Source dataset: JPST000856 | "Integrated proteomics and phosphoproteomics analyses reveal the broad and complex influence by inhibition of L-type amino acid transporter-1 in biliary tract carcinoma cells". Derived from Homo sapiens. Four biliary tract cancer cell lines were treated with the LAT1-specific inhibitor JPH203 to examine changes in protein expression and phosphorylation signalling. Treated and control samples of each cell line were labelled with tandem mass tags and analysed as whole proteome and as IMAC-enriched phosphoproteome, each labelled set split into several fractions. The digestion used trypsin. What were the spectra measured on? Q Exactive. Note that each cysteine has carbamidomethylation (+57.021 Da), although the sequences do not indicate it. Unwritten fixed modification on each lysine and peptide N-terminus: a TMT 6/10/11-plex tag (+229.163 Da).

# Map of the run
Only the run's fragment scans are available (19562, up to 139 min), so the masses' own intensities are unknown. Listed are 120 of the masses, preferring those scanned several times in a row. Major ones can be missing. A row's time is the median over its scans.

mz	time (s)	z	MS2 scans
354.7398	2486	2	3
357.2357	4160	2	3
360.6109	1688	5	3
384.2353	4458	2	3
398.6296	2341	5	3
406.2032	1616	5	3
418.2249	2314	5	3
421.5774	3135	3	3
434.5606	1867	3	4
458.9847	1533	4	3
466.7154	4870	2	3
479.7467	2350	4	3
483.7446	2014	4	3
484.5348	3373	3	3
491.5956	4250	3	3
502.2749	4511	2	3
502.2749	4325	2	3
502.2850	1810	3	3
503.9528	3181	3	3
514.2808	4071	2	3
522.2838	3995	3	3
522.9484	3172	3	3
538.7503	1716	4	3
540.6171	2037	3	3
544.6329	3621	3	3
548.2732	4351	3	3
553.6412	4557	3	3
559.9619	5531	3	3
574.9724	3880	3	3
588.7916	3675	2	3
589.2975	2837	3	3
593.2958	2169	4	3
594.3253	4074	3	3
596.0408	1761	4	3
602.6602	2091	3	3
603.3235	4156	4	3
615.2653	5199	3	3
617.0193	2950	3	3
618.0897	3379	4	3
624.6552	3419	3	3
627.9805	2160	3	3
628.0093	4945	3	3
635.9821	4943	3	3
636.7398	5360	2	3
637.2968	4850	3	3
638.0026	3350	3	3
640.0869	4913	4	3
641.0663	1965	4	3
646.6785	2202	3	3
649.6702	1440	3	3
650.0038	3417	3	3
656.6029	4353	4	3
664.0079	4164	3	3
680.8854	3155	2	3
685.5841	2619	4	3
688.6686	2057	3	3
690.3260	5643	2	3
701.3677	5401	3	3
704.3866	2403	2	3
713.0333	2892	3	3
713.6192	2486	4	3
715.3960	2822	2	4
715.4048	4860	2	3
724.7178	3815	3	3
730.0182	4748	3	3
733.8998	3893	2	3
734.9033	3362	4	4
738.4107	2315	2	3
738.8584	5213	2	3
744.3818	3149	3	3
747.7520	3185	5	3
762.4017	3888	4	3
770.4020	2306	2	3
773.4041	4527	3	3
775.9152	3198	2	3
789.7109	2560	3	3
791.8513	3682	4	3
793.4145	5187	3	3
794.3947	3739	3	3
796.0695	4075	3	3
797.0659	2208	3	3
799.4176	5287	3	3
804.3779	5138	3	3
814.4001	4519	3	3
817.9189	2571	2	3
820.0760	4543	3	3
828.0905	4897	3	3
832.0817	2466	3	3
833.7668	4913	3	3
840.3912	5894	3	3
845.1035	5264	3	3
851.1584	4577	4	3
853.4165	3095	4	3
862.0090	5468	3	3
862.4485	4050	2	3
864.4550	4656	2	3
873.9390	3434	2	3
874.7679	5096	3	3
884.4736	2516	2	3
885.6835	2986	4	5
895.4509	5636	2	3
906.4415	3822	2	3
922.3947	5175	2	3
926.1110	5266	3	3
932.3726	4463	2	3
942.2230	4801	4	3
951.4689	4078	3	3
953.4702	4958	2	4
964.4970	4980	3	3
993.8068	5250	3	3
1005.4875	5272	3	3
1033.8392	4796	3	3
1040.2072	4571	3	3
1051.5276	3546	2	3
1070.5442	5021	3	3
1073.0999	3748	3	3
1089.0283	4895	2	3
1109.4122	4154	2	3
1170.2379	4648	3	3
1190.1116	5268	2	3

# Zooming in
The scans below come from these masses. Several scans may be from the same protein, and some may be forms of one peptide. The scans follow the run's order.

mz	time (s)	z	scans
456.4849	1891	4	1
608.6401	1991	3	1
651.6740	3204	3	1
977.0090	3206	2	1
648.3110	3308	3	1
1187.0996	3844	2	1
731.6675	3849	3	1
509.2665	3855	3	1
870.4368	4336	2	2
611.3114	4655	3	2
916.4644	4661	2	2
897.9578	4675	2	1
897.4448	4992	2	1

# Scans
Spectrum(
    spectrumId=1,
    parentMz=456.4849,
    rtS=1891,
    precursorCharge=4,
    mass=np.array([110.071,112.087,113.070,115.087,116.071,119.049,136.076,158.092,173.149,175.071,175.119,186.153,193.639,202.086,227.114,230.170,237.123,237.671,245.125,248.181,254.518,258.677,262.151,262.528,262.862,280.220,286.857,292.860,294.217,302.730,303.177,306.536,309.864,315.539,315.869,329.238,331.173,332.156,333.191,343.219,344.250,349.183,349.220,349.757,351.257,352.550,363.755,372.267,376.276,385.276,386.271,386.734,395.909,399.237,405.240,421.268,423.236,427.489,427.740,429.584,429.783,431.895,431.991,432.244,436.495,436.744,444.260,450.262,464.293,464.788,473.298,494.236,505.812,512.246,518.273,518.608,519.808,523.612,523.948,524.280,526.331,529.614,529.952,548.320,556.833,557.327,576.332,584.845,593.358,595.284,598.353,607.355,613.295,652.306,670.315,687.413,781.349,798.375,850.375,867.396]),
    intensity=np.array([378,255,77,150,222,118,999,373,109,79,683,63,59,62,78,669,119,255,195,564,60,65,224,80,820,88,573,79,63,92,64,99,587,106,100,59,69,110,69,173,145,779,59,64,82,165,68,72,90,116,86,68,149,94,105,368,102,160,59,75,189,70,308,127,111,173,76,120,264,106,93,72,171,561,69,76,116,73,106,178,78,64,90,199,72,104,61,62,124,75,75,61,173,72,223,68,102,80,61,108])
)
Plausible peptides:
1) KRDS[+79.9663]QGTYSSR | 0.99
Protein: 182 kDa tankyrase-1-binding protein (TNKS1BP1, Q9C0C2)
Peak labels: 175.119: y1; 262.151: y2; 349.183: y3; 512.246: y4; 613.295: y5; 670.315: y6; 798.375: y7; 294.217: b1++; 372.267: b2++; 429.783: b3++; 286.857: b3+++; 158.092: y1-NH3; 245.125: y2-NH3; 331.173: y3-H2O; 332.156: y3-NH3; 494.236: y4-H2O; 595.284: y5-H2O; 652.306: y6-H2O; 781.349: y7-NH3; 867.396: y8-H3PO4; 363.755: b2-NH3++; 421.268: b3-NH3++; 464.293: b4-H3PO4++; 556.833: b6-H3PO4++; 607.355: b7-H3PO4++; 431.991: parent-H3PO4++++; 175.071: int(SS); 112.087: imm. R-NH3; 136.076: imm. Y; 230.170: whole tag; 432.244: parent-H3PO4++++ iso1

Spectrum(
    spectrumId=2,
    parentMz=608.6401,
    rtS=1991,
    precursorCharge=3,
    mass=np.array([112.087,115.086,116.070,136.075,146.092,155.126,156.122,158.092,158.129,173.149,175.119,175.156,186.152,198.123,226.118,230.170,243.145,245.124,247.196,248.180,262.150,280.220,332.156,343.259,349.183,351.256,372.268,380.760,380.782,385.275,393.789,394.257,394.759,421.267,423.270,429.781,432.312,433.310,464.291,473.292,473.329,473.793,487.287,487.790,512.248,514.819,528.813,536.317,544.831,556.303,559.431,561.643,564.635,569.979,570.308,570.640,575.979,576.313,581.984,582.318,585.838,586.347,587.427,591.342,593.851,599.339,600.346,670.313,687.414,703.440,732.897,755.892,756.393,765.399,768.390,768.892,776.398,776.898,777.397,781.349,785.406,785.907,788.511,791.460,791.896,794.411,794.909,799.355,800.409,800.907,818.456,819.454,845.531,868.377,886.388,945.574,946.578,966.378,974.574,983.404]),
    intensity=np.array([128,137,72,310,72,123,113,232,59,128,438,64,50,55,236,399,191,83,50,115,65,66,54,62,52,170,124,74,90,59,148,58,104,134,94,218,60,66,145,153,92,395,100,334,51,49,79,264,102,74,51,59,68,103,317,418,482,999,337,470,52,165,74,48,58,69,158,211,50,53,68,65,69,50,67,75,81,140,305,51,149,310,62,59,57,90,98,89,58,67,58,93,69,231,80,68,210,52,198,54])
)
Relative to scan 1, the neutral mass is about 0.99 Da heavier. Recurring here: scan 1's b2++, b3++, y1, y2, y3 and y4.
Plausible peptides:
1) KRDSQ[+0.9840]GT[+79.9663]YSSR | 0.55
2) KRDS[+79.9663]QGTYSSR selected as M+1 | 0.35
Protein: 182 kDa tankyrase-1-binding protein (TNKS1BP1, Q9C0C2)
Peak labels for the first candidate: 175.119: y1; 262.150: y2; 349.183: y3; 512.248: y4; 587.427: b1; 372.268: b2++; 429.781: b3++; 473.292: b4++; 158.092: y1-NH3; 245.124: y2-NH3; 332.156: y3-NH3; 781.349: y7-H3PO4; 868.377: y8-H3PO4; 983.404: y9-H3PO4; 421.267: b3-NH3++; 464.291: b4-H2O++; 528.813: b5-H2O++; 732.897: b9-H3PO4++; 559.431: a1; 575.979: parent-H3PO4+++; 112.087: imm. R-NH3; 136.075: imm. Y; 230.170: whole tag

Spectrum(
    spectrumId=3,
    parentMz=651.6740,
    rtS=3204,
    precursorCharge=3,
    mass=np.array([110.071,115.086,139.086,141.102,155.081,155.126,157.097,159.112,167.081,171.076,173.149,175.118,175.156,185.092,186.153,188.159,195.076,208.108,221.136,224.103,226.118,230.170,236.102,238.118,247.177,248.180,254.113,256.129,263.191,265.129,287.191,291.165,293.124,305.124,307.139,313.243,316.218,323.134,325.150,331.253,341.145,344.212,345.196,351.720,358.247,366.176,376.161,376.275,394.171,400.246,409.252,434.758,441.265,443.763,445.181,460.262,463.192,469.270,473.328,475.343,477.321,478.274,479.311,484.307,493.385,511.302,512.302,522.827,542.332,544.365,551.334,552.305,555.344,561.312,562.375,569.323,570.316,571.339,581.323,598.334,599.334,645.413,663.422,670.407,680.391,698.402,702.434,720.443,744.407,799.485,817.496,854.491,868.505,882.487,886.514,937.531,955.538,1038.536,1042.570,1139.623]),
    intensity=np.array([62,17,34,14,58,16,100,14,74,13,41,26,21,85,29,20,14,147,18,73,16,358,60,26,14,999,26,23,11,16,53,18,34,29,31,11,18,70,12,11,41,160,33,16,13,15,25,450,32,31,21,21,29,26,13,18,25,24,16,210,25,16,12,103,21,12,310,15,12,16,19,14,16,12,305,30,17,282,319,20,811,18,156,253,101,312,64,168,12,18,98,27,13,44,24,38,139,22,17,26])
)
Plausible peptides:
1) GGPASVPSSS[+79.9663]PGTSVK | 0.95
Protein: Cytoplasmic dynein 1 light intermediate chain 2 (DYNC1LI2, O43237)
Peak labels: 376.275: y1; 475.343: y2; 562.375: y3; 663.422: y4; 720.443: y5; 817.496: y6; 409.252: y6++; 287.191: b1; 344.212: b2; 441.265: b3; 512.302: b4; 599.334: b5; 698.402: b6; 882.487: b8; 544.365: y3-H2O; 645.413: y4-H2O; 702.434: y5-H2O; 351.720: y5-H2O++; 799.485: y6-H2O; 400.246: y6-H2O++; 886.514: y7-H3PO4; 443.763: y7-H3PO4++; 581.323: b5-H2O; 680.391: b6-H2O; 1038.536: b10-H3PO4; 316.218: a2; 484.307: a4; 571.339: a5; 670.407: a6; 854.491: a8; 155.081: int(GP); 157.097: int(PS-CO); 167.081: int(PS-H2O); 185.092: int(PS); 226.118: int(GPA); 238.118: int(PAS-H2O); 256.129: int(PAS); 230.170: whole tag

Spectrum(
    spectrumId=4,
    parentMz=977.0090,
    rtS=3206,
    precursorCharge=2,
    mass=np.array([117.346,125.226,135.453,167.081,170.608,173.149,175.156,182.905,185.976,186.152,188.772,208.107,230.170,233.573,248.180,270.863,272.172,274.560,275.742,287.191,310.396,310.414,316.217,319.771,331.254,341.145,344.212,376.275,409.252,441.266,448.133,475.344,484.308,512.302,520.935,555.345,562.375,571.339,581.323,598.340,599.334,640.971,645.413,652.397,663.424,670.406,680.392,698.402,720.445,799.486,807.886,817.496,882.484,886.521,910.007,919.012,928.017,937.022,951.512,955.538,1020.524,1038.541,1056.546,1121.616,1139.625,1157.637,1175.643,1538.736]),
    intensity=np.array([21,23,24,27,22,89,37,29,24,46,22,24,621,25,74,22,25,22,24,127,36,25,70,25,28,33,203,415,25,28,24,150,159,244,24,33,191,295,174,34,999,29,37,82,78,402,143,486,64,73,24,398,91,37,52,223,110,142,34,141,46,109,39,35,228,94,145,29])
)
The same neutral mass as scan 3, at another charge and at about the same time. Recurring here: scan 3's b6, b8, y1, y2, y3, y4, y5 and y6.
Plausible peptides:
1) GGPASVPSSS[+79.9663]PGTSVK | 0.90
2) GGPASVPSS[+79.9663]SPGTSVK | 0.10
Protein: Cytoplasmic dynein 1 light intermediate chain 2 (DYNC1LI2, O43237)
Peak labels for the first candidate: 376.275: y1; 475.344: y2; 562.375: y3; 663.424: y4; 720.445: y5; 817.496: y6; 287.191: b1; 344.212: b2; 441.266: b3; 512.302: b4; 599.334: b5; 698.402: b6; 882.484: b8; 645.413: y4-H2O; 799.486: y6-H2O; 886.521: y7-H3PO4; 1157.637: y10-H3PO4; 581.323: b5-H2O; 680.392: b6-H2O; 951.512: b9-H2O; 1038.541: b10-H3PO4; 316.217: a2; 484.308: a4; 571.339: a5; 670.406: a6; 928.017: parent-H3PO4++; 230.170: whole tag

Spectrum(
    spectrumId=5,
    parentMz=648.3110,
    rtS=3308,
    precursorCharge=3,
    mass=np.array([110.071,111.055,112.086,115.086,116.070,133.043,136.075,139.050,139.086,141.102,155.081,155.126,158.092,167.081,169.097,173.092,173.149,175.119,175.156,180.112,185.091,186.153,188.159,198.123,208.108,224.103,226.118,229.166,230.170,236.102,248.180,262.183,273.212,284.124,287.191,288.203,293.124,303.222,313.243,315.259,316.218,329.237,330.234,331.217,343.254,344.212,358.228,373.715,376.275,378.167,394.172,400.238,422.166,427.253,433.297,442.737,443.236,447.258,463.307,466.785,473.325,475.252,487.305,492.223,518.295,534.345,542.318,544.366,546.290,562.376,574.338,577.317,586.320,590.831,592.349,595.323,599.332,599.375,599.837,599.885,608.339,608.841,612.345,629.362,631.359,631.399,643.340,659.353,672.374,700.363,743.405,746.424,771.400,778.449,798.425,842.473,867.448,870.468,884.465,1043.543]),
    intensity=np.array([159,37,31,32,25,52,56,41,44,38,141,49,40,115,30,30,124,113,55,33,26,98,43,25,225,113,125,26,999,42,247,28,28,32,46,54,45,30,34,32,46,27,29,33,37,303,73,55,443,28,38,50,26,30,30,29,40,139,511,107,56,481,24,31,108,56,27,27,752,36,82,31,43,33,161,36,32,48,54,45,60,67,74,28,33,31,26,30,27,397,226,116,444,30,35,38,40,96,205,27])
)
Plausible peptides:
1) NMAPGAVCS[+79.9663]PGESK | 0.99
Protein: 182 kDa tankyrase-1-binding protein (TNKS1BP1, Q9C0C2)
Peak labels: 376.275: y1; 463.307: y2; 592.349: y3; 746.424: y5; 373.715: y5++; 344.212: b1; 475.252: b2; 546.290: b3; 643.340: b4; 700.363: b5; 771.400: b6; 870.468: b7; 574.338: y3-H2O; 631.359: y4-H2O; 316.218: a1; 447.258: a2; 518.295: a3; 672.374: a5; 743.405: a6; 842.473: a7; 141.102: int(AP-CO); 155.081: int(PG); 169.097: int(AP); 226.118: int(APG); 284.124: int(PGE); 133.043: imm. C(cam); 230.170: whole tag

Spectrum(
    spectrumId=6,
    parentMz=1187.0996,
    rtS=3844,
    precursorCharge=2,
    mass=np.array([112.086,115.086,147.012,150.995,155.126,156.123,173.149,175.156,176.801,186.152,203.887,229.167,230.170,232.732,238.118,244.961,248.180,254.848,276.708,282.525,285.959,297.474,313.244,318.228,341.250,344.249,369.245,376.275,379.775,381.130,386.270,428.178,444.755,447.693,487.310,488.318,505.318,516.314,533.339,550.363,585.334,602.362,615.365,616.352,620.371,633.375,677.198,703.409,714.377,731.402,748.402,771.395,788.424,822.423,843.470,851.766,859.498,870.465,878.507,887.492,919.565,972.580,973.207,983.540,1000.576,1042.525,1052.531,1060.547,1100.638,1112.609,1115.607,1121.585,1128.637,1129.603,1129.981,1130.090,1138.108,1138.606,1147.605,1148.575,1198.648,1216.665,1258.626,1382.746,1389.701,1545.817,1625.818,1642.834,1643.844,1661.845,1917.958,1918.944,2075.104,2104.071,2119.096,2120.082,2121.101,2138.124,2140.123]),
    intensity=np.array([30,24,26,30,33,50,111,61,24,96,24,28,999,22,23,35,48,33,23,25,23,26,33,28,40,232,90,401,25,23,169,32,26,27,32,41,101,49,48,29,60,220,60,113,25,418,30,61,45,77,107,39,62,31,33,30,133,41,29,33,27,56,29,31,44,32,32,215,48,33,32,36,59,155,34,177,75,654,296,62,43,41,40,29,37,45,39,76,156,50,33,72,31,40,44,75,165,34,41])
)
Plausible peptides:
1) RFS[+79.9663]EGVLQSPSQDQEK | 0.90
2) RFSEGVLQS[+79.9663]PSQDQEK | 0.05
Protein: 182 kDa tankyrase-1-binding protein (TNKS1BP1, Q9C0C2)
Peak labels for the first candidate: 376.275: y1; 505.318: y2; 633.375: y3; 748.402: y4; 1060.547: y7; 386.270: b1; 533.339: b2; 487.310: y2-H2O; 615.365: y3-H2O; 616.352: y3-NH3; 516.314: b2-NH3; 602.362: b3-H3PO4; 731.402: b4-H3PO4; 788.424: b5-H3PO4; 887.492: b6-H3PO4; 1000.576: b7-H3PO4; 1128.637: b8-H3PO4; 1642.834: b13-H3PO4; 1138.108: parent-H3PO4++; 428.178: int(PSQD); 112.086: imm. R-NH3; 230.170: whole tag

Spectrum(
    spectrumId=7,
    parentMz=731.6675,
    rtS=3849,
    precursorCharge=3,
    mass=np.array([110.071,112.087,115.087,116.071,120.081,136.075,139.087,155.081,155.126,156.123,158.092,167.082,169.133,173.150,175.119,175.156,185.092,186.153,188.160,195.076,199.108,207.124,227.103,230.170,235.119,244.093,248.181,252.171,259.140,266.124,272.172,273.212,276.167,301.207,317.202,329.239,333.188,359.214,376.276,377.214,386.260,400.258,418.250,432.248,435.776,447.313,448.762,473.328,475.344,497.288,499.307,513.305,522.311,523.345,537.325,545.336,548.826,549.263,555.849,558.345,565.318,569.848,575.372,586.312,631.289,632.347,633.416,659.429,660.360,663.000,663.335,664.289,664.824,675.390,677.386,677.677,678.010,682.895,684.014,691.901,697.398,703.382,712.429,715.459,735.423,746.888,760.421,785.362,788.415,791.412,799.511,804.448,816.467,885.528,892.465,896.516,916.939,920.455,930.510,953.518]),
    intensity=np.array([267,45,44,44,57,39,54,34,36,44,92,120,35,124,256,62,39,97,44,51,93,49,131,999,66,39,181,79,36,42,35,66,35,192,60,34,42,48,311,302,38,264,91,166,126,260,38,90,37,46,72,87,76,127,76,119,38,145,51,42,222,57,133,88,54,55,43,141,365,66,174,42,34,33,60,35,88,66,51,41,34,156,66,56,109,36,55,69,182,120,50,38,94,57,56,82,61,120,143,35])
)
Plausible peptides:
1) AMLDQLM[+15.9949]GTS[+79.9663]RDGDTTR | 0.60
2) AMLDQLM[+15.9949]GT[+79.9663]SRDGDTTR | 0.35
Protein: Putative RNA-binding protein Luc7-like 2 (LUC7L2, Q9Y383)
Peak labels for the first candidate: 175.119: y1; 276.167: y2; 377.214: y3; 549.263: y5; 664.289: y6; 301.207: b1; 432.248: b2; 545.336: b3; 660.360: b4; 788.415: b5; 158.092: y1-NH3; 259.140: y2-NH3; 273.212: a1; 760.421: a5; 112.087: imm. R-NH3; 230.170: whole tag

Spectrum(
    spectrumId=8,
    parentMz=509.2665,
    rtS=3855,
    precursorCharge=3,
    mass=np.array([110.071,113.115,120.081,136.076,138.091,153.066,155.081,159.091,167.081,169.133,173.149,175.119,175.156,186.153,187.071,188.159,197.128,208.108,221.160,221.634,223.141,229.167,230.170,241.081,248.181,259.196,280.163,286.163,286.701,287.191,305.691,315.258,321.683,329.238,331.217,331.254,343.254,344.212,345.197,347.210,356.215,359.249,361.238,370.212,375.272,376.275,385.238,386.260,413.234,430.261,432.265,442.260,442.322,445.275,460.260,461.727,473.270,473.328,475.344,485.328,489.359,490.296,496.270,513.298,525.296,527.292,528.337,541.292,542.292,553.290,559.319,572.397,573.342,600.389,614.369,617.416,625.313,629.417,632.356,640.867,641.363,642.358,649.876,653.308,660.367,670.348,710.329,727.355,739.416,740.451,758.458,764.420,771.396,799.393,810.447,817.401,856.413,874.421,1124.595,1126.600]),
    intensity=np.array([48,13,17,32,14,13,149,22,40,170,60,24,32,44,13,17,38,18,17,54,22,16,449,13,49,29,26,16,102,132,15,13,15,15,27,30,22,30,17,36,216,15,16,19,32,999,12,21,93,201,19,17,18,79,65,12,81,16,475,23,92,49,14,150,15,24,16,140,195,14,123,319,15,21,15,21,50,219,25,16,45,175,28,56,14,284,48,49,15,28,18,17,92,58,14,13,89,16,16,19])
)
Plausible peptides:
1) GWS[+79.9663]QEGPVK | 0.99
Protein: 182 kDa tankyrase-1-binding protein (TNKS1BP1, Q9C0C2)
Peak labels: 376.275: y1; 475.344: y2; 572.397: y3; 286.701: y3++; 629.417: y4; 758.458: y5; 287.191: b1; 473.270: b2; 359.249: y1-NH3; 740.451: y5-H2O; 542.292: b3-H3PO4; 670.348: b4-H3PO4; 799.393: b5-H3PO4; 856.413: b6-H3PO4; 259.196: a1; 445.275: a2; 155.081: int(GP); 169.133: int(PV-CO); 187.071: int(EG); 197.128: int(PV); 159.091: imm. W; 230.170: whole tag

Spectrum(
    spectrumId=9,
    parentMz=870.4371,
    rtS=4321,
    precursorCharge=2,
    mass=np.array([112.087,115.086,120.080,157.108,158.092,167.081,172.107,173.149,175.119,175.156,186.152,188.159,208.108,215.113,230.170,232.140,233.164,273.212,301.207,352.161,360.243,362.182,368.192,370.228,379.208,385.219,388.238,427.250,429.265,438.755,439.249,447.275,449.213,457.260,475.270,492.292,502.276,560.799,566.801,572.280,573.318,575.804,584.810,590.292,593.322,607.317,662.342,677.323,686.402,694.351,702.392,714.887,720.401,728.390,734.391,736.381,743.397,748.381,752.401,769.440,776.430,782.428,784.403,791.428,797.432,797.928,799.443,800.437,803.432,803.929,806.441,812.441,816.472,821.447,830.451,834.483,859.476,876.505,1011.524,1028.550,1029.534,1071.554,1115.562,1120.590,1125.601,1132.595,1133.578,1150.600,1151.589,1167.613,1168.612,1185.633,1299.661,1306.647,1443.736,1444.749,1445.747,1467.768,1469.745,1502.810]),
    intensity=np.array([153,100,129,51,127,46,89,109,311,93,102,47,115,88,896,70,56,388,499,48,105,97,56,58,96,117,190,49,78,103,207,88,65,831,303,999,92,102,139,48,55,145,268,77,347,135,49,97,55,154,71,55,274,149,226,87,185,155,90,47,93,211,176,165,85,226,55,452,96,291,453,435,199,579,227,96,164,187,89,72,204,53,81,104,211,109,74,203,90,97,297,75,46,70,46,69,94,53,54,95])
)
Plausible peptides:
1) ASS[+79.9663]PPDRIDIFGR | 0.99
Protein: Arginine and glutamate-rich protein 1 (ARGLU1, Q9NWB6)
Peak labels: 175.119: y1; 232.140: y2; 379.208: y3; 492.292: y4; 607.317: y5; 720.401: y6; 876.505: y7; 438.755: y7++; 1185.633: y10; 593.322: y10++; 301.207: b1; 388.238: b2; 157.108: y1-H2O; 158.092: y1-NH3; 215.113: y2-NH3; 362.182: y3-NH3; 475.270: y4-NH3; 590.292: y5-NH3; 702.392: y6-H2O; 859.476: y7-NH3; 1071.554: y9-NH3; 1168.612: y10-NH3; 584.810: y10-NH3++; 370.228: b2-H2O; 457.260: b3-H3PO4; 1150.600: b9-H3PO4; 575.804: b9-H3PO4++; 1467.768: b12-H3PO4; 734.391: b12-H3PO4++; 273.212: a1; 360.243: a2; 821.447: parent-H3PO4++; 385.219: int(DRI); 694.351: int(PPDRID); 112.087: imm. R-NH3; 120.080: imm. F; 230.170: whole tag

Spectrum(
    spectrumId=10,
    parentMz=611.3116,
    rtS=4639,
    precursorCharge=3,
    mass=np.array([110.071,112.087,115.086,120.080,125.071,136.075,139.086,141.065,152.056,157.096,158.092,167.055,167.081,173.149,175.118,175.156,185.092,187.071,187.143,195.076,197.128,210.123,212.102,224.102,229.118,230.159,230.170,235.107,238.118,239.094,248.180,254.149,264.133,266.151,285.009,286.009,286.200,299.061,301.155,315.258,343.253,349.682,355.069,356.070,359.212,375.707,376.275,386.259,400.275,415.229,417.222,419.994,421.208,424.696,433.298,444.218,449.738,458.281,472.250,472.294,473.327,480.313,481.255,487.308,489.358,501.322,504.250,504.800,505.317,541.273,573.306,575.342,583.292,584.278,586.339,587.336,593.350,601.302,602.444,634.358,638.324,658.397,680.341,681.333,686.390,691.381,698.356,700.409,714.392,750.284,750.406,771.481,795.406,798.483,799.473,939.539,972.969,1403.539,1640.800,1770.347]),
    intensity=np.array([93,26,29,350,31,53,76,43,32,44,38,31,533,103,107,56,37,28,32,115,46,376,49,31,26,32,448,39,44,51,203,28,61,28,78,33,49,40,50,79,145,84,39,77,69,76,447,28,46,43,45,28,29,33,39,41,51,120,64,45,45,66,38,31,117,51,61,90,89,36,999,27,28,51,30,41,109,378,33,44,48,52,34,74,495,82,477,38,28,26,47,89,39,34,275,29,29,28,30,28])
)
Plausible peptides:
1) LDDLLAS[+79.9663]PPPSGGGAR | 0.99
Protein: 182 kDa tankyrase-1-binding protein (TNKS1BP1, Q9C0C2)
Peak labels: 175.118: y1; 417.222: y5; 504.250: y6; 601.302: y7; 301.155: y7++; 698.356: y8; 349.682: y8++; 795.406: y9; 343.253: b1; 458.281: b2; 573.306: b3; 686.390: b4; 799.473: b5; 158.092: y1-NH3; 583.292: y7-H2O; 584.278: y7-NH3; 680.341: y8-H2O; 681.333: y8-NH3; 939.539: b7-H3PO4; 315.258: a1; 658.397: a4; 771.481: a5; 112.087: imm. R-NH3; 230.170: whole tag

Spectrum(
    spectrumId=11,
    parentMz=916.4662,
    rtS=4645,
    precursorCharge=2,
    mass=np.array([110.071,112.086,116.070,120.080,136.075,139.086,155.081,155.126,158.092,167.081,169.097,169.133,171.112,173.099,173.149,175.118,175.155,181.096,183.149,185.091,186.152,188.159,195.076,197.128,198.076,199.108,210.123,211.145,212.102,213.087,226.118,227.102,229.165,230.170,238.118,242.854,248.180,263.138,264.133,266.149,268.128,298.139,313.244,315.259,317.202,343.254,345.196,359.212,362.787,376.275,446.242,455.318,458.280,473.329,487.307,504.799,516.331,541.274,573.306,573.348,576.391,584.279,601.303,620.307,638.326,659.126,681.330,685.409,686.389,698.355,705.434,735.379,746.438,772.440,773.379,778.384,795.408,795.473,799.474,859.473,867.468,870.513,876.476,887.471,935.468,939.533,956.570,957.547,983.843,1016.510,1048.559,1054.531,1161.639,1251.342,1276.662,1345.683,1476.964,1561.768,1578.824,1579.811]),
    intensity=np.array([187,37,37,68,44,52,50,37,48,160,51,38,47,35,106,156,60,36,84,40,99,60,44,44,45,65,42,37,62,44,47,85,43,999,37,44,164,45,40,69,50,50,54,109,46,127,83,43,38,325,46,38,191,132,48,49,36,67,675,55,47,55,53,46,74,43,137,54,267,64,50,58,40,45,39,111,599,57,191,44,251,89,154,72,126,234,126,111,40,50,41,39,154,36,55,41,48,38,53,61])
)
The same neutral mass as scan 10, at another charge and at about the same time. The peaks in common include that scan's b2, b3, b4, b5, y1, y7, y8 and y9.
Plausible peptides:
1) LDDLLAS[+79.9663]PPPSGGGAR | 0.99
Protein: 182 kDa tankyrase-1-binding protein (TNKS1BP1, Q9C0C2)
Peak labels: 175.118: y1; 601.303: y7; 698.355: y8; 795.408: y9; 343.254: b1; 458.280: b2; 573.306: b3; 686.389: b4; 799.474: b5; 870.513: b6; 158.092: y1-NH3; 584.279: y7-NH3; 681.330: y8-NH3; 778.384: y9-NH3; 935.468: y11-H3PO4; 1048.559: y12-H3PO4; 1161.639: y13-H3PO4; 1276.662: y14-H3PO4; 939.533: b7-H3PO4; 315.259: a1; 867.468: parent-H3PO4++; 112.086: imm. R-NH3; 230.170: whole tag

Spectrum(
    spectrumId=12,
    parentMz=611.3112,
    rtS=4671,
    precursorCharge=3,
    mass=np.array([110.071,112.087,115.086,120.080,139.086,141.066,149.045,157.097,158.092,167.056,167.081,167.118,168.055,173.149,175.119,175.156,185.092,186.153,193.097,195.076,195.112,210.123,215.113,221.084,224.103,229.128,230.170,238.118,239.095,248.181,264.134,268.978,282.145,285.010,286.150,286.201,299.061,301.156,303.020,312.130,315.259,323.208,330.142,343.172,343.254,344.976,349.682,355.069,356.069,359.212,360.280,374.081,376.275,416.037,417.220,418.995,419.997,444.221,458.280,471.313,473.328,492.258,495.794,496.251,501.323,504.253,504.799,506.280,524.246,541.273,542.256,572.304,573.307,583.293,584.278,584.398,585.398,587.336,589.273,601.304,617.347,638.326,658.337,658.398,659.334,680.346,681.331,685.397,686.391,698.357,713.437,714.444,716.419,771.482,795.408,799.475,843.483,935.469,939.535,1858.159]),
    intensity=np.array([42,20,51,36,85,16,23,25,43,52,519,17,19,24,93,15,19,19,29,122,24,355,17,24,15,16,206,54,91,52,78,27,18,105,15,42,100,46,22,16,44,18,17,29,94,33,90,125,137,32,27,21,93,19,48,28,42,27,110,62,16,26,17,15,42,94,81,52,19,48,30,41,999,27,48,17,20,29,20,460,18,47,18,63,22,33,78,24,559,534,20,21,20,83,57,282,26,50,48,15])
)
The same precursor as scan 10. The peaks in common include scan 10's y1, y5, y6, y7, y7++, y8, y8++ and y9.
Plausible peptides:
1) LDDLLAS[+79.9663]PPPSGGGAR | 0.99
Protein: 182 kDa tankyrase-1-binding protein (TNKS1BP1, Q9C0C2)
Peak labels: 175.119: y1; 417.220: y5; 504.253: y6; 601.304: y7; 301.156: y7++; 698.357: y8; 349.682: y8++; 795.408: y9; 343.254: b1; 458.280: b2; 573.307: b3; 686.391: b4; 799.475: b5; 158.092: y1-NH3; 229.128: y2-NH3; 286.150: y3-NH3; 343.172: y4-NH3; 583.293: y7-H2O; 584.278: y7-NH3; 680.346: y8-H2O; 681.331: y8-NH3; 935.469: y11-H3PO4; 939.535: b7-H3PO4; 315.259: a1; 658.398: a4; 771.482: a5; 157.097: int(PS-CO); 167.081: int(PS-H2O); 167.118: int(PP-CO); 185.092: int(PS); 195.112: int(PP); 264.134: int(PPS-H2O); 282.145: int(PPS); 112.087: imm. R-NH3; 230.170: whole tag

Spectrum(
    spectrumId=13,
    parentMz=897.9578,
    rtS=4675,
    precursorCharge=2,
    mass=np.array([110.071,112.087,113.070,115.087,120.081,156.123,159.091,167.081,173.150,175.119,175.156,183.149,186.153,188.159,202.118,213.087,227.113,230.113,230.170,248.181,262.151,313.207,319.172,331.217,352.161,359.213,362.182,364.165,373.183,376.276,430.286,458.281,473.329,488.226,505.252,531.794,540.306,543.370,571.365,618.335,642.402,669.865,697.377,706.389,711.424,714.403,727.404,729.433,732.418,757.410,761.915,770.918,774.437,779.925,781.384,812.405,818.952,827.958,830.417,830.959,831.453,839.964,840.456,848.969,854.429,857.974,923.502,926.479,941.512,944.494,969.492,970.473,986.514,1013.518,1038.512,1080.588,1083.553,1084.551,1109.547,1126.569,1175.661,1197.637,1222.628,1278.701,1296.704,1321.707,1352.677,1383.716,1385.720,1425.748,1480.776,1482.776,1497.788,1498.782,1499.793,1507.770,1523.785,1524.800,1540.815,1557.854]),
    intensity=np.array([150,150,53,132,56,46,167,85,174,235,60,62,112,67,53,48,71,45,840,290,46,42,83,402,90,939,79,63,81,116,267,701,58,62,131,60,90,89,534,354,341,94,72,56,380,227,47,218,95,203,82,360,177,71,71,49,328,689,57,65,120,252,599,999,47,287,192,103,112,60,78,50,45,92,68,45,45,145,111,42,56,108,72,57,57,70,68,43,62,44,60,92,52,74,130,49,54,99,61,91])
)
Plausible peptides:
1) EVLAS[+79.9663]PDRLWGSR | 0.99
Protein: 182 kDa tankyrase-1-binding protein (TNKS1BP1, Q9C0C2)
Peak labels: 175.119: y1; 262.151: y2; 319.172: y3; 505.252: y4; 618.335: y5; 774.437: y6; 986.514: y8; 359.213: b1; 458.281: b2; 571.365: b3; 642.402: b4; 488.226: y4-NH3; 757.410: y6-NH3; 969.492: y8-NH3; 1126.569: y10-H3PO4; 669.865: y12-H3PO4++; 711.424: b5-H3PO4; 923.502: b7-H3PO4; 540.306: b8-H3PO4++; 761.915: b12-H3PO4++; 331.217: a1; 430.286: a2; 543.370: a3; 848.969: parent-H3PO4++; 213.087: int(PD); 112.087: imm. R-NH3; 159.091: imm. W; 230.170: whole tag

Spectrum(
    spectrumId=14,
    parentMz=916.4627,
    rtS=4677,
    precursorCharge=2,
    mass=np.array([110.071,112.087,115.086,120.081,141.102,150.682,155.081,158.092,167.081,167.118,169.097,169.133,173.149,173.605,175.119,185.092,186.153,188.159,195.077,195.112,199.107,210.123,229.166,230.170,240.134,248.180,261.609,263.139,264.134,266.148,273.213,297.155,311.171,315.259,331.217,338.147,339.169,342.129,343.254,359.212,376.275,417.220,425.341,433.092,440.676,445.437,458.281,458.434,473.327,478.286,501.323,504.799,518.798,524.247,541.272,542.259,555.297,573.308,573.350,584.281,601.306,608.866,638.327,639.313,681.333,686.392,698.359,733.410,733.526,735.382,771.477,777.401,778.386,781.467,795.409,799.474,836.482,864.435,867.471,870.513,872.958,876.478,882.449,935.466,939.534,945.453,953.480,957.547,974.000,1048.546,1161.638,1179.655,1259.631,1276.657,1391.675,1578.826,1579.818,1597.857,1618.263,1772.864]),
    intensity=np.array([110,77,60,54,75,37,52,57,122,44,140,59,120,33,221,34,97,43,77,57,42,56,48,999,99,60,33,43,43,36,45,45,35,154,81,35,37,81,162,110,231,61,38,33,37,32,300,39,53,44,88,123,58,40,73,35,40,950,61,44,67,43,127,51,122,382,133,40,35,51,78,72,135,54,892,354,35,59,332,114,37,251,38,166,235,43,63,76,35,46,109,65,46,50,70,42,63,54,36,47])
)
Same neutral mass as scan 12, in a different charge state and at about the same time. Shared peaks include that scan's b3, b4, b5, y1, y5, y7, y8 and y9.
Plausible peptides:
1) LDDLLAS[+79.9663]PPPSGGGAR | 0.99
Protein: 182 kDa tankyrase-1-binding protein (TNKS1BP1, Q9C0C2)
Peak labels: 175.119: y1; 417.220: y5; 601.306: y7; 698.359: y8; 795.409: y9; 343.254: b1; 458.281: b2; 573.308: b3; 686.392: b4; 799.474: b5; 870.513: b6; 158.092: y1-NH3; 584.281: y7-NH3; 681.333: y8-NH3; 777.401: y9-H2O; 778.386: y9-NH3; 864.435: y10-H3PO4; 935.466: y11-H3PO4; 1048.546: y12-H3PO4; 1161.638: y13-H3PO4; 1276.657: y14-H3PO4; 555.297: b3-H2O; 781.467: b5-H2O; 939.534: b7-H3PO4; 315.259: a1; 771.477: a5; 867.471: parent-H3PO4++; 167.081: int(PS-H2O); 167.118: int(PP-CO); 185.092: int(PS); 195.112: int(PP); 339.169: int(PPSG); 112.087: imm. R-NH3; 230.170: whole tag

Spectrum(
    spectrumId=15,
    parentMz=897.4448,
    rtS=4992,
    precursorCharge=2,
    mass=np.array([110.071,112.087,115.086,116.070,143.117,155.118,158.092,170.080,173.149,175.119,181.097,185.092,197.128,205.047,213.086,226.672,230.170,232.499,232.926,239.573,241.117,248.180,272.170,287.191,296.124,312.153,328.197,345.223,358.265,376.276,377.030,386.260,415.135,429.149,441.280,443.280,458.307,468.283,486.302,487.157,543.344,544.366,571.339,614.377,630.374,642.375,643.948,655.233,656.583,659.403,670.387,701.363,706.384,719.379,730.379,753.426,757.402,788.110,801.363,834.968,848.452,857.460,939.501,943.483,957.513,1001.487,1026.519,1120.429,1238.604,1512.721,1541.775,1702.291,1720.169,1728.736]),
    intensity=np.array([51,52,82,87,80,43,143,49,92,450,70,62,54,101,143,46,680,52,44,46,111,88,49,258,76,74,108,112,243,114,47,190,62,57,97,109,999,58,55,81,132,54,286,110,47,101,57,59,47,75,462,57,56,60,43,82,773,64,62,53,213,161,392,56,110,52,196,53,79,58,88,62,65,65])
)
Plausible peptides:
1) GVGQADWT[+79.9663]PDLGLR | 0.99
Protein: 182 kDa tankyrase-1-binding protein (TNKS1BP1, Q9C0C2)
Peak labels: 175.119: y1; 345.223: y3; 458.307: y4; 670.387: y6; 287.191: b1; 386.260: b2; 443.280: b3; 571.339: b4; 642.375: b5; 757.402: b6; 943.483: b7; 158.092: y1-NH3; 328.197: y3-NH3; 441.280: y4-NH3; 753.426: y7-H3PO4; 939.501: y8-H3PO4; 1026.519: b8-H3PO4; 1238.604: b10-H3PO4; 358.265: a2; 543.344: a4; 614.377: a5; 848.452: parent-H3PO4++; 185.092: int(PD-CO); 213.086: int(PD); 112.087: imm. R-NH3; 230.170: whole tag

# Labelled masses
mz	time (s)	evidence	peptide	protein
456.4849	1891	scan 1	KRDS[+79.9663]QGTYSSR	TNKS1BP1
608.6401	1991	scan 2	KRDSQ[+0.9840]GT[+79.9663]YSSR (modification uncertain)	TNKS1BP1
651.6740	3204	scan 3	GGPASVPSSS[+79.9663]PGTSVK	DYNC1LI2
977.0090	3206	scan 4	GGPASVPSSS[+79.9663]PGTSVK (site uncertain)	DYNC1LI2
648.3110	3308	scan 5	NMAPGAVCS[+79.9663]PGESK	TNKS1BP1
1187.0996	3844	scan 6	RFS[+79.9663]EGVLQSPSQDQEK (site uncertain)	TNKS1BP1
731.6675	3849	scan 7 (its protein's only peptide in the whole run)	AMLDQLM[+15.9949]GTS[+79.9663]RDGDTTR (site uncertain)	LUC7L2 (rests on one peptide)
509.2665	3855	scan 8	GWS[+79.9663]QEGPVK	TNKS1BP1
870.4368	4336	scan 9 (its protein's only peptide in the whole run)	ASS[+79.9663]PPDRIDIFGR	ARGLU1 (rests on one peptide)
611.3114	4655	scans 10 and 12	LDDLLAS[+79.9663]PPPSGGGAR	TNKS1BP1
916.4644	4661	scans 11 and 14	LDDLLAS[+79.9663]PPPSGGGAR	TNKS1BP1
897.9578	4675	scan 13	EVLAS[+79.9663]PDRLWGSR	TNKS1BP1
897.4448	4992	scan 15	GVGQADWT[+79.9663]PDLGLR	TNKS1BP1

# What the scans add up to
- Scans 1, 2, 5, 6, 8, 10, 11, 12, 13, 14 and 15: 7 peptides of 182 kDa tankyrase-1-binding protein (TNKS1BP1, Q9C0C2). These scans cover residues 174-186, 219-227, 427-442, 685-700, 848-858 and 1275-1302 of its 1729 residues.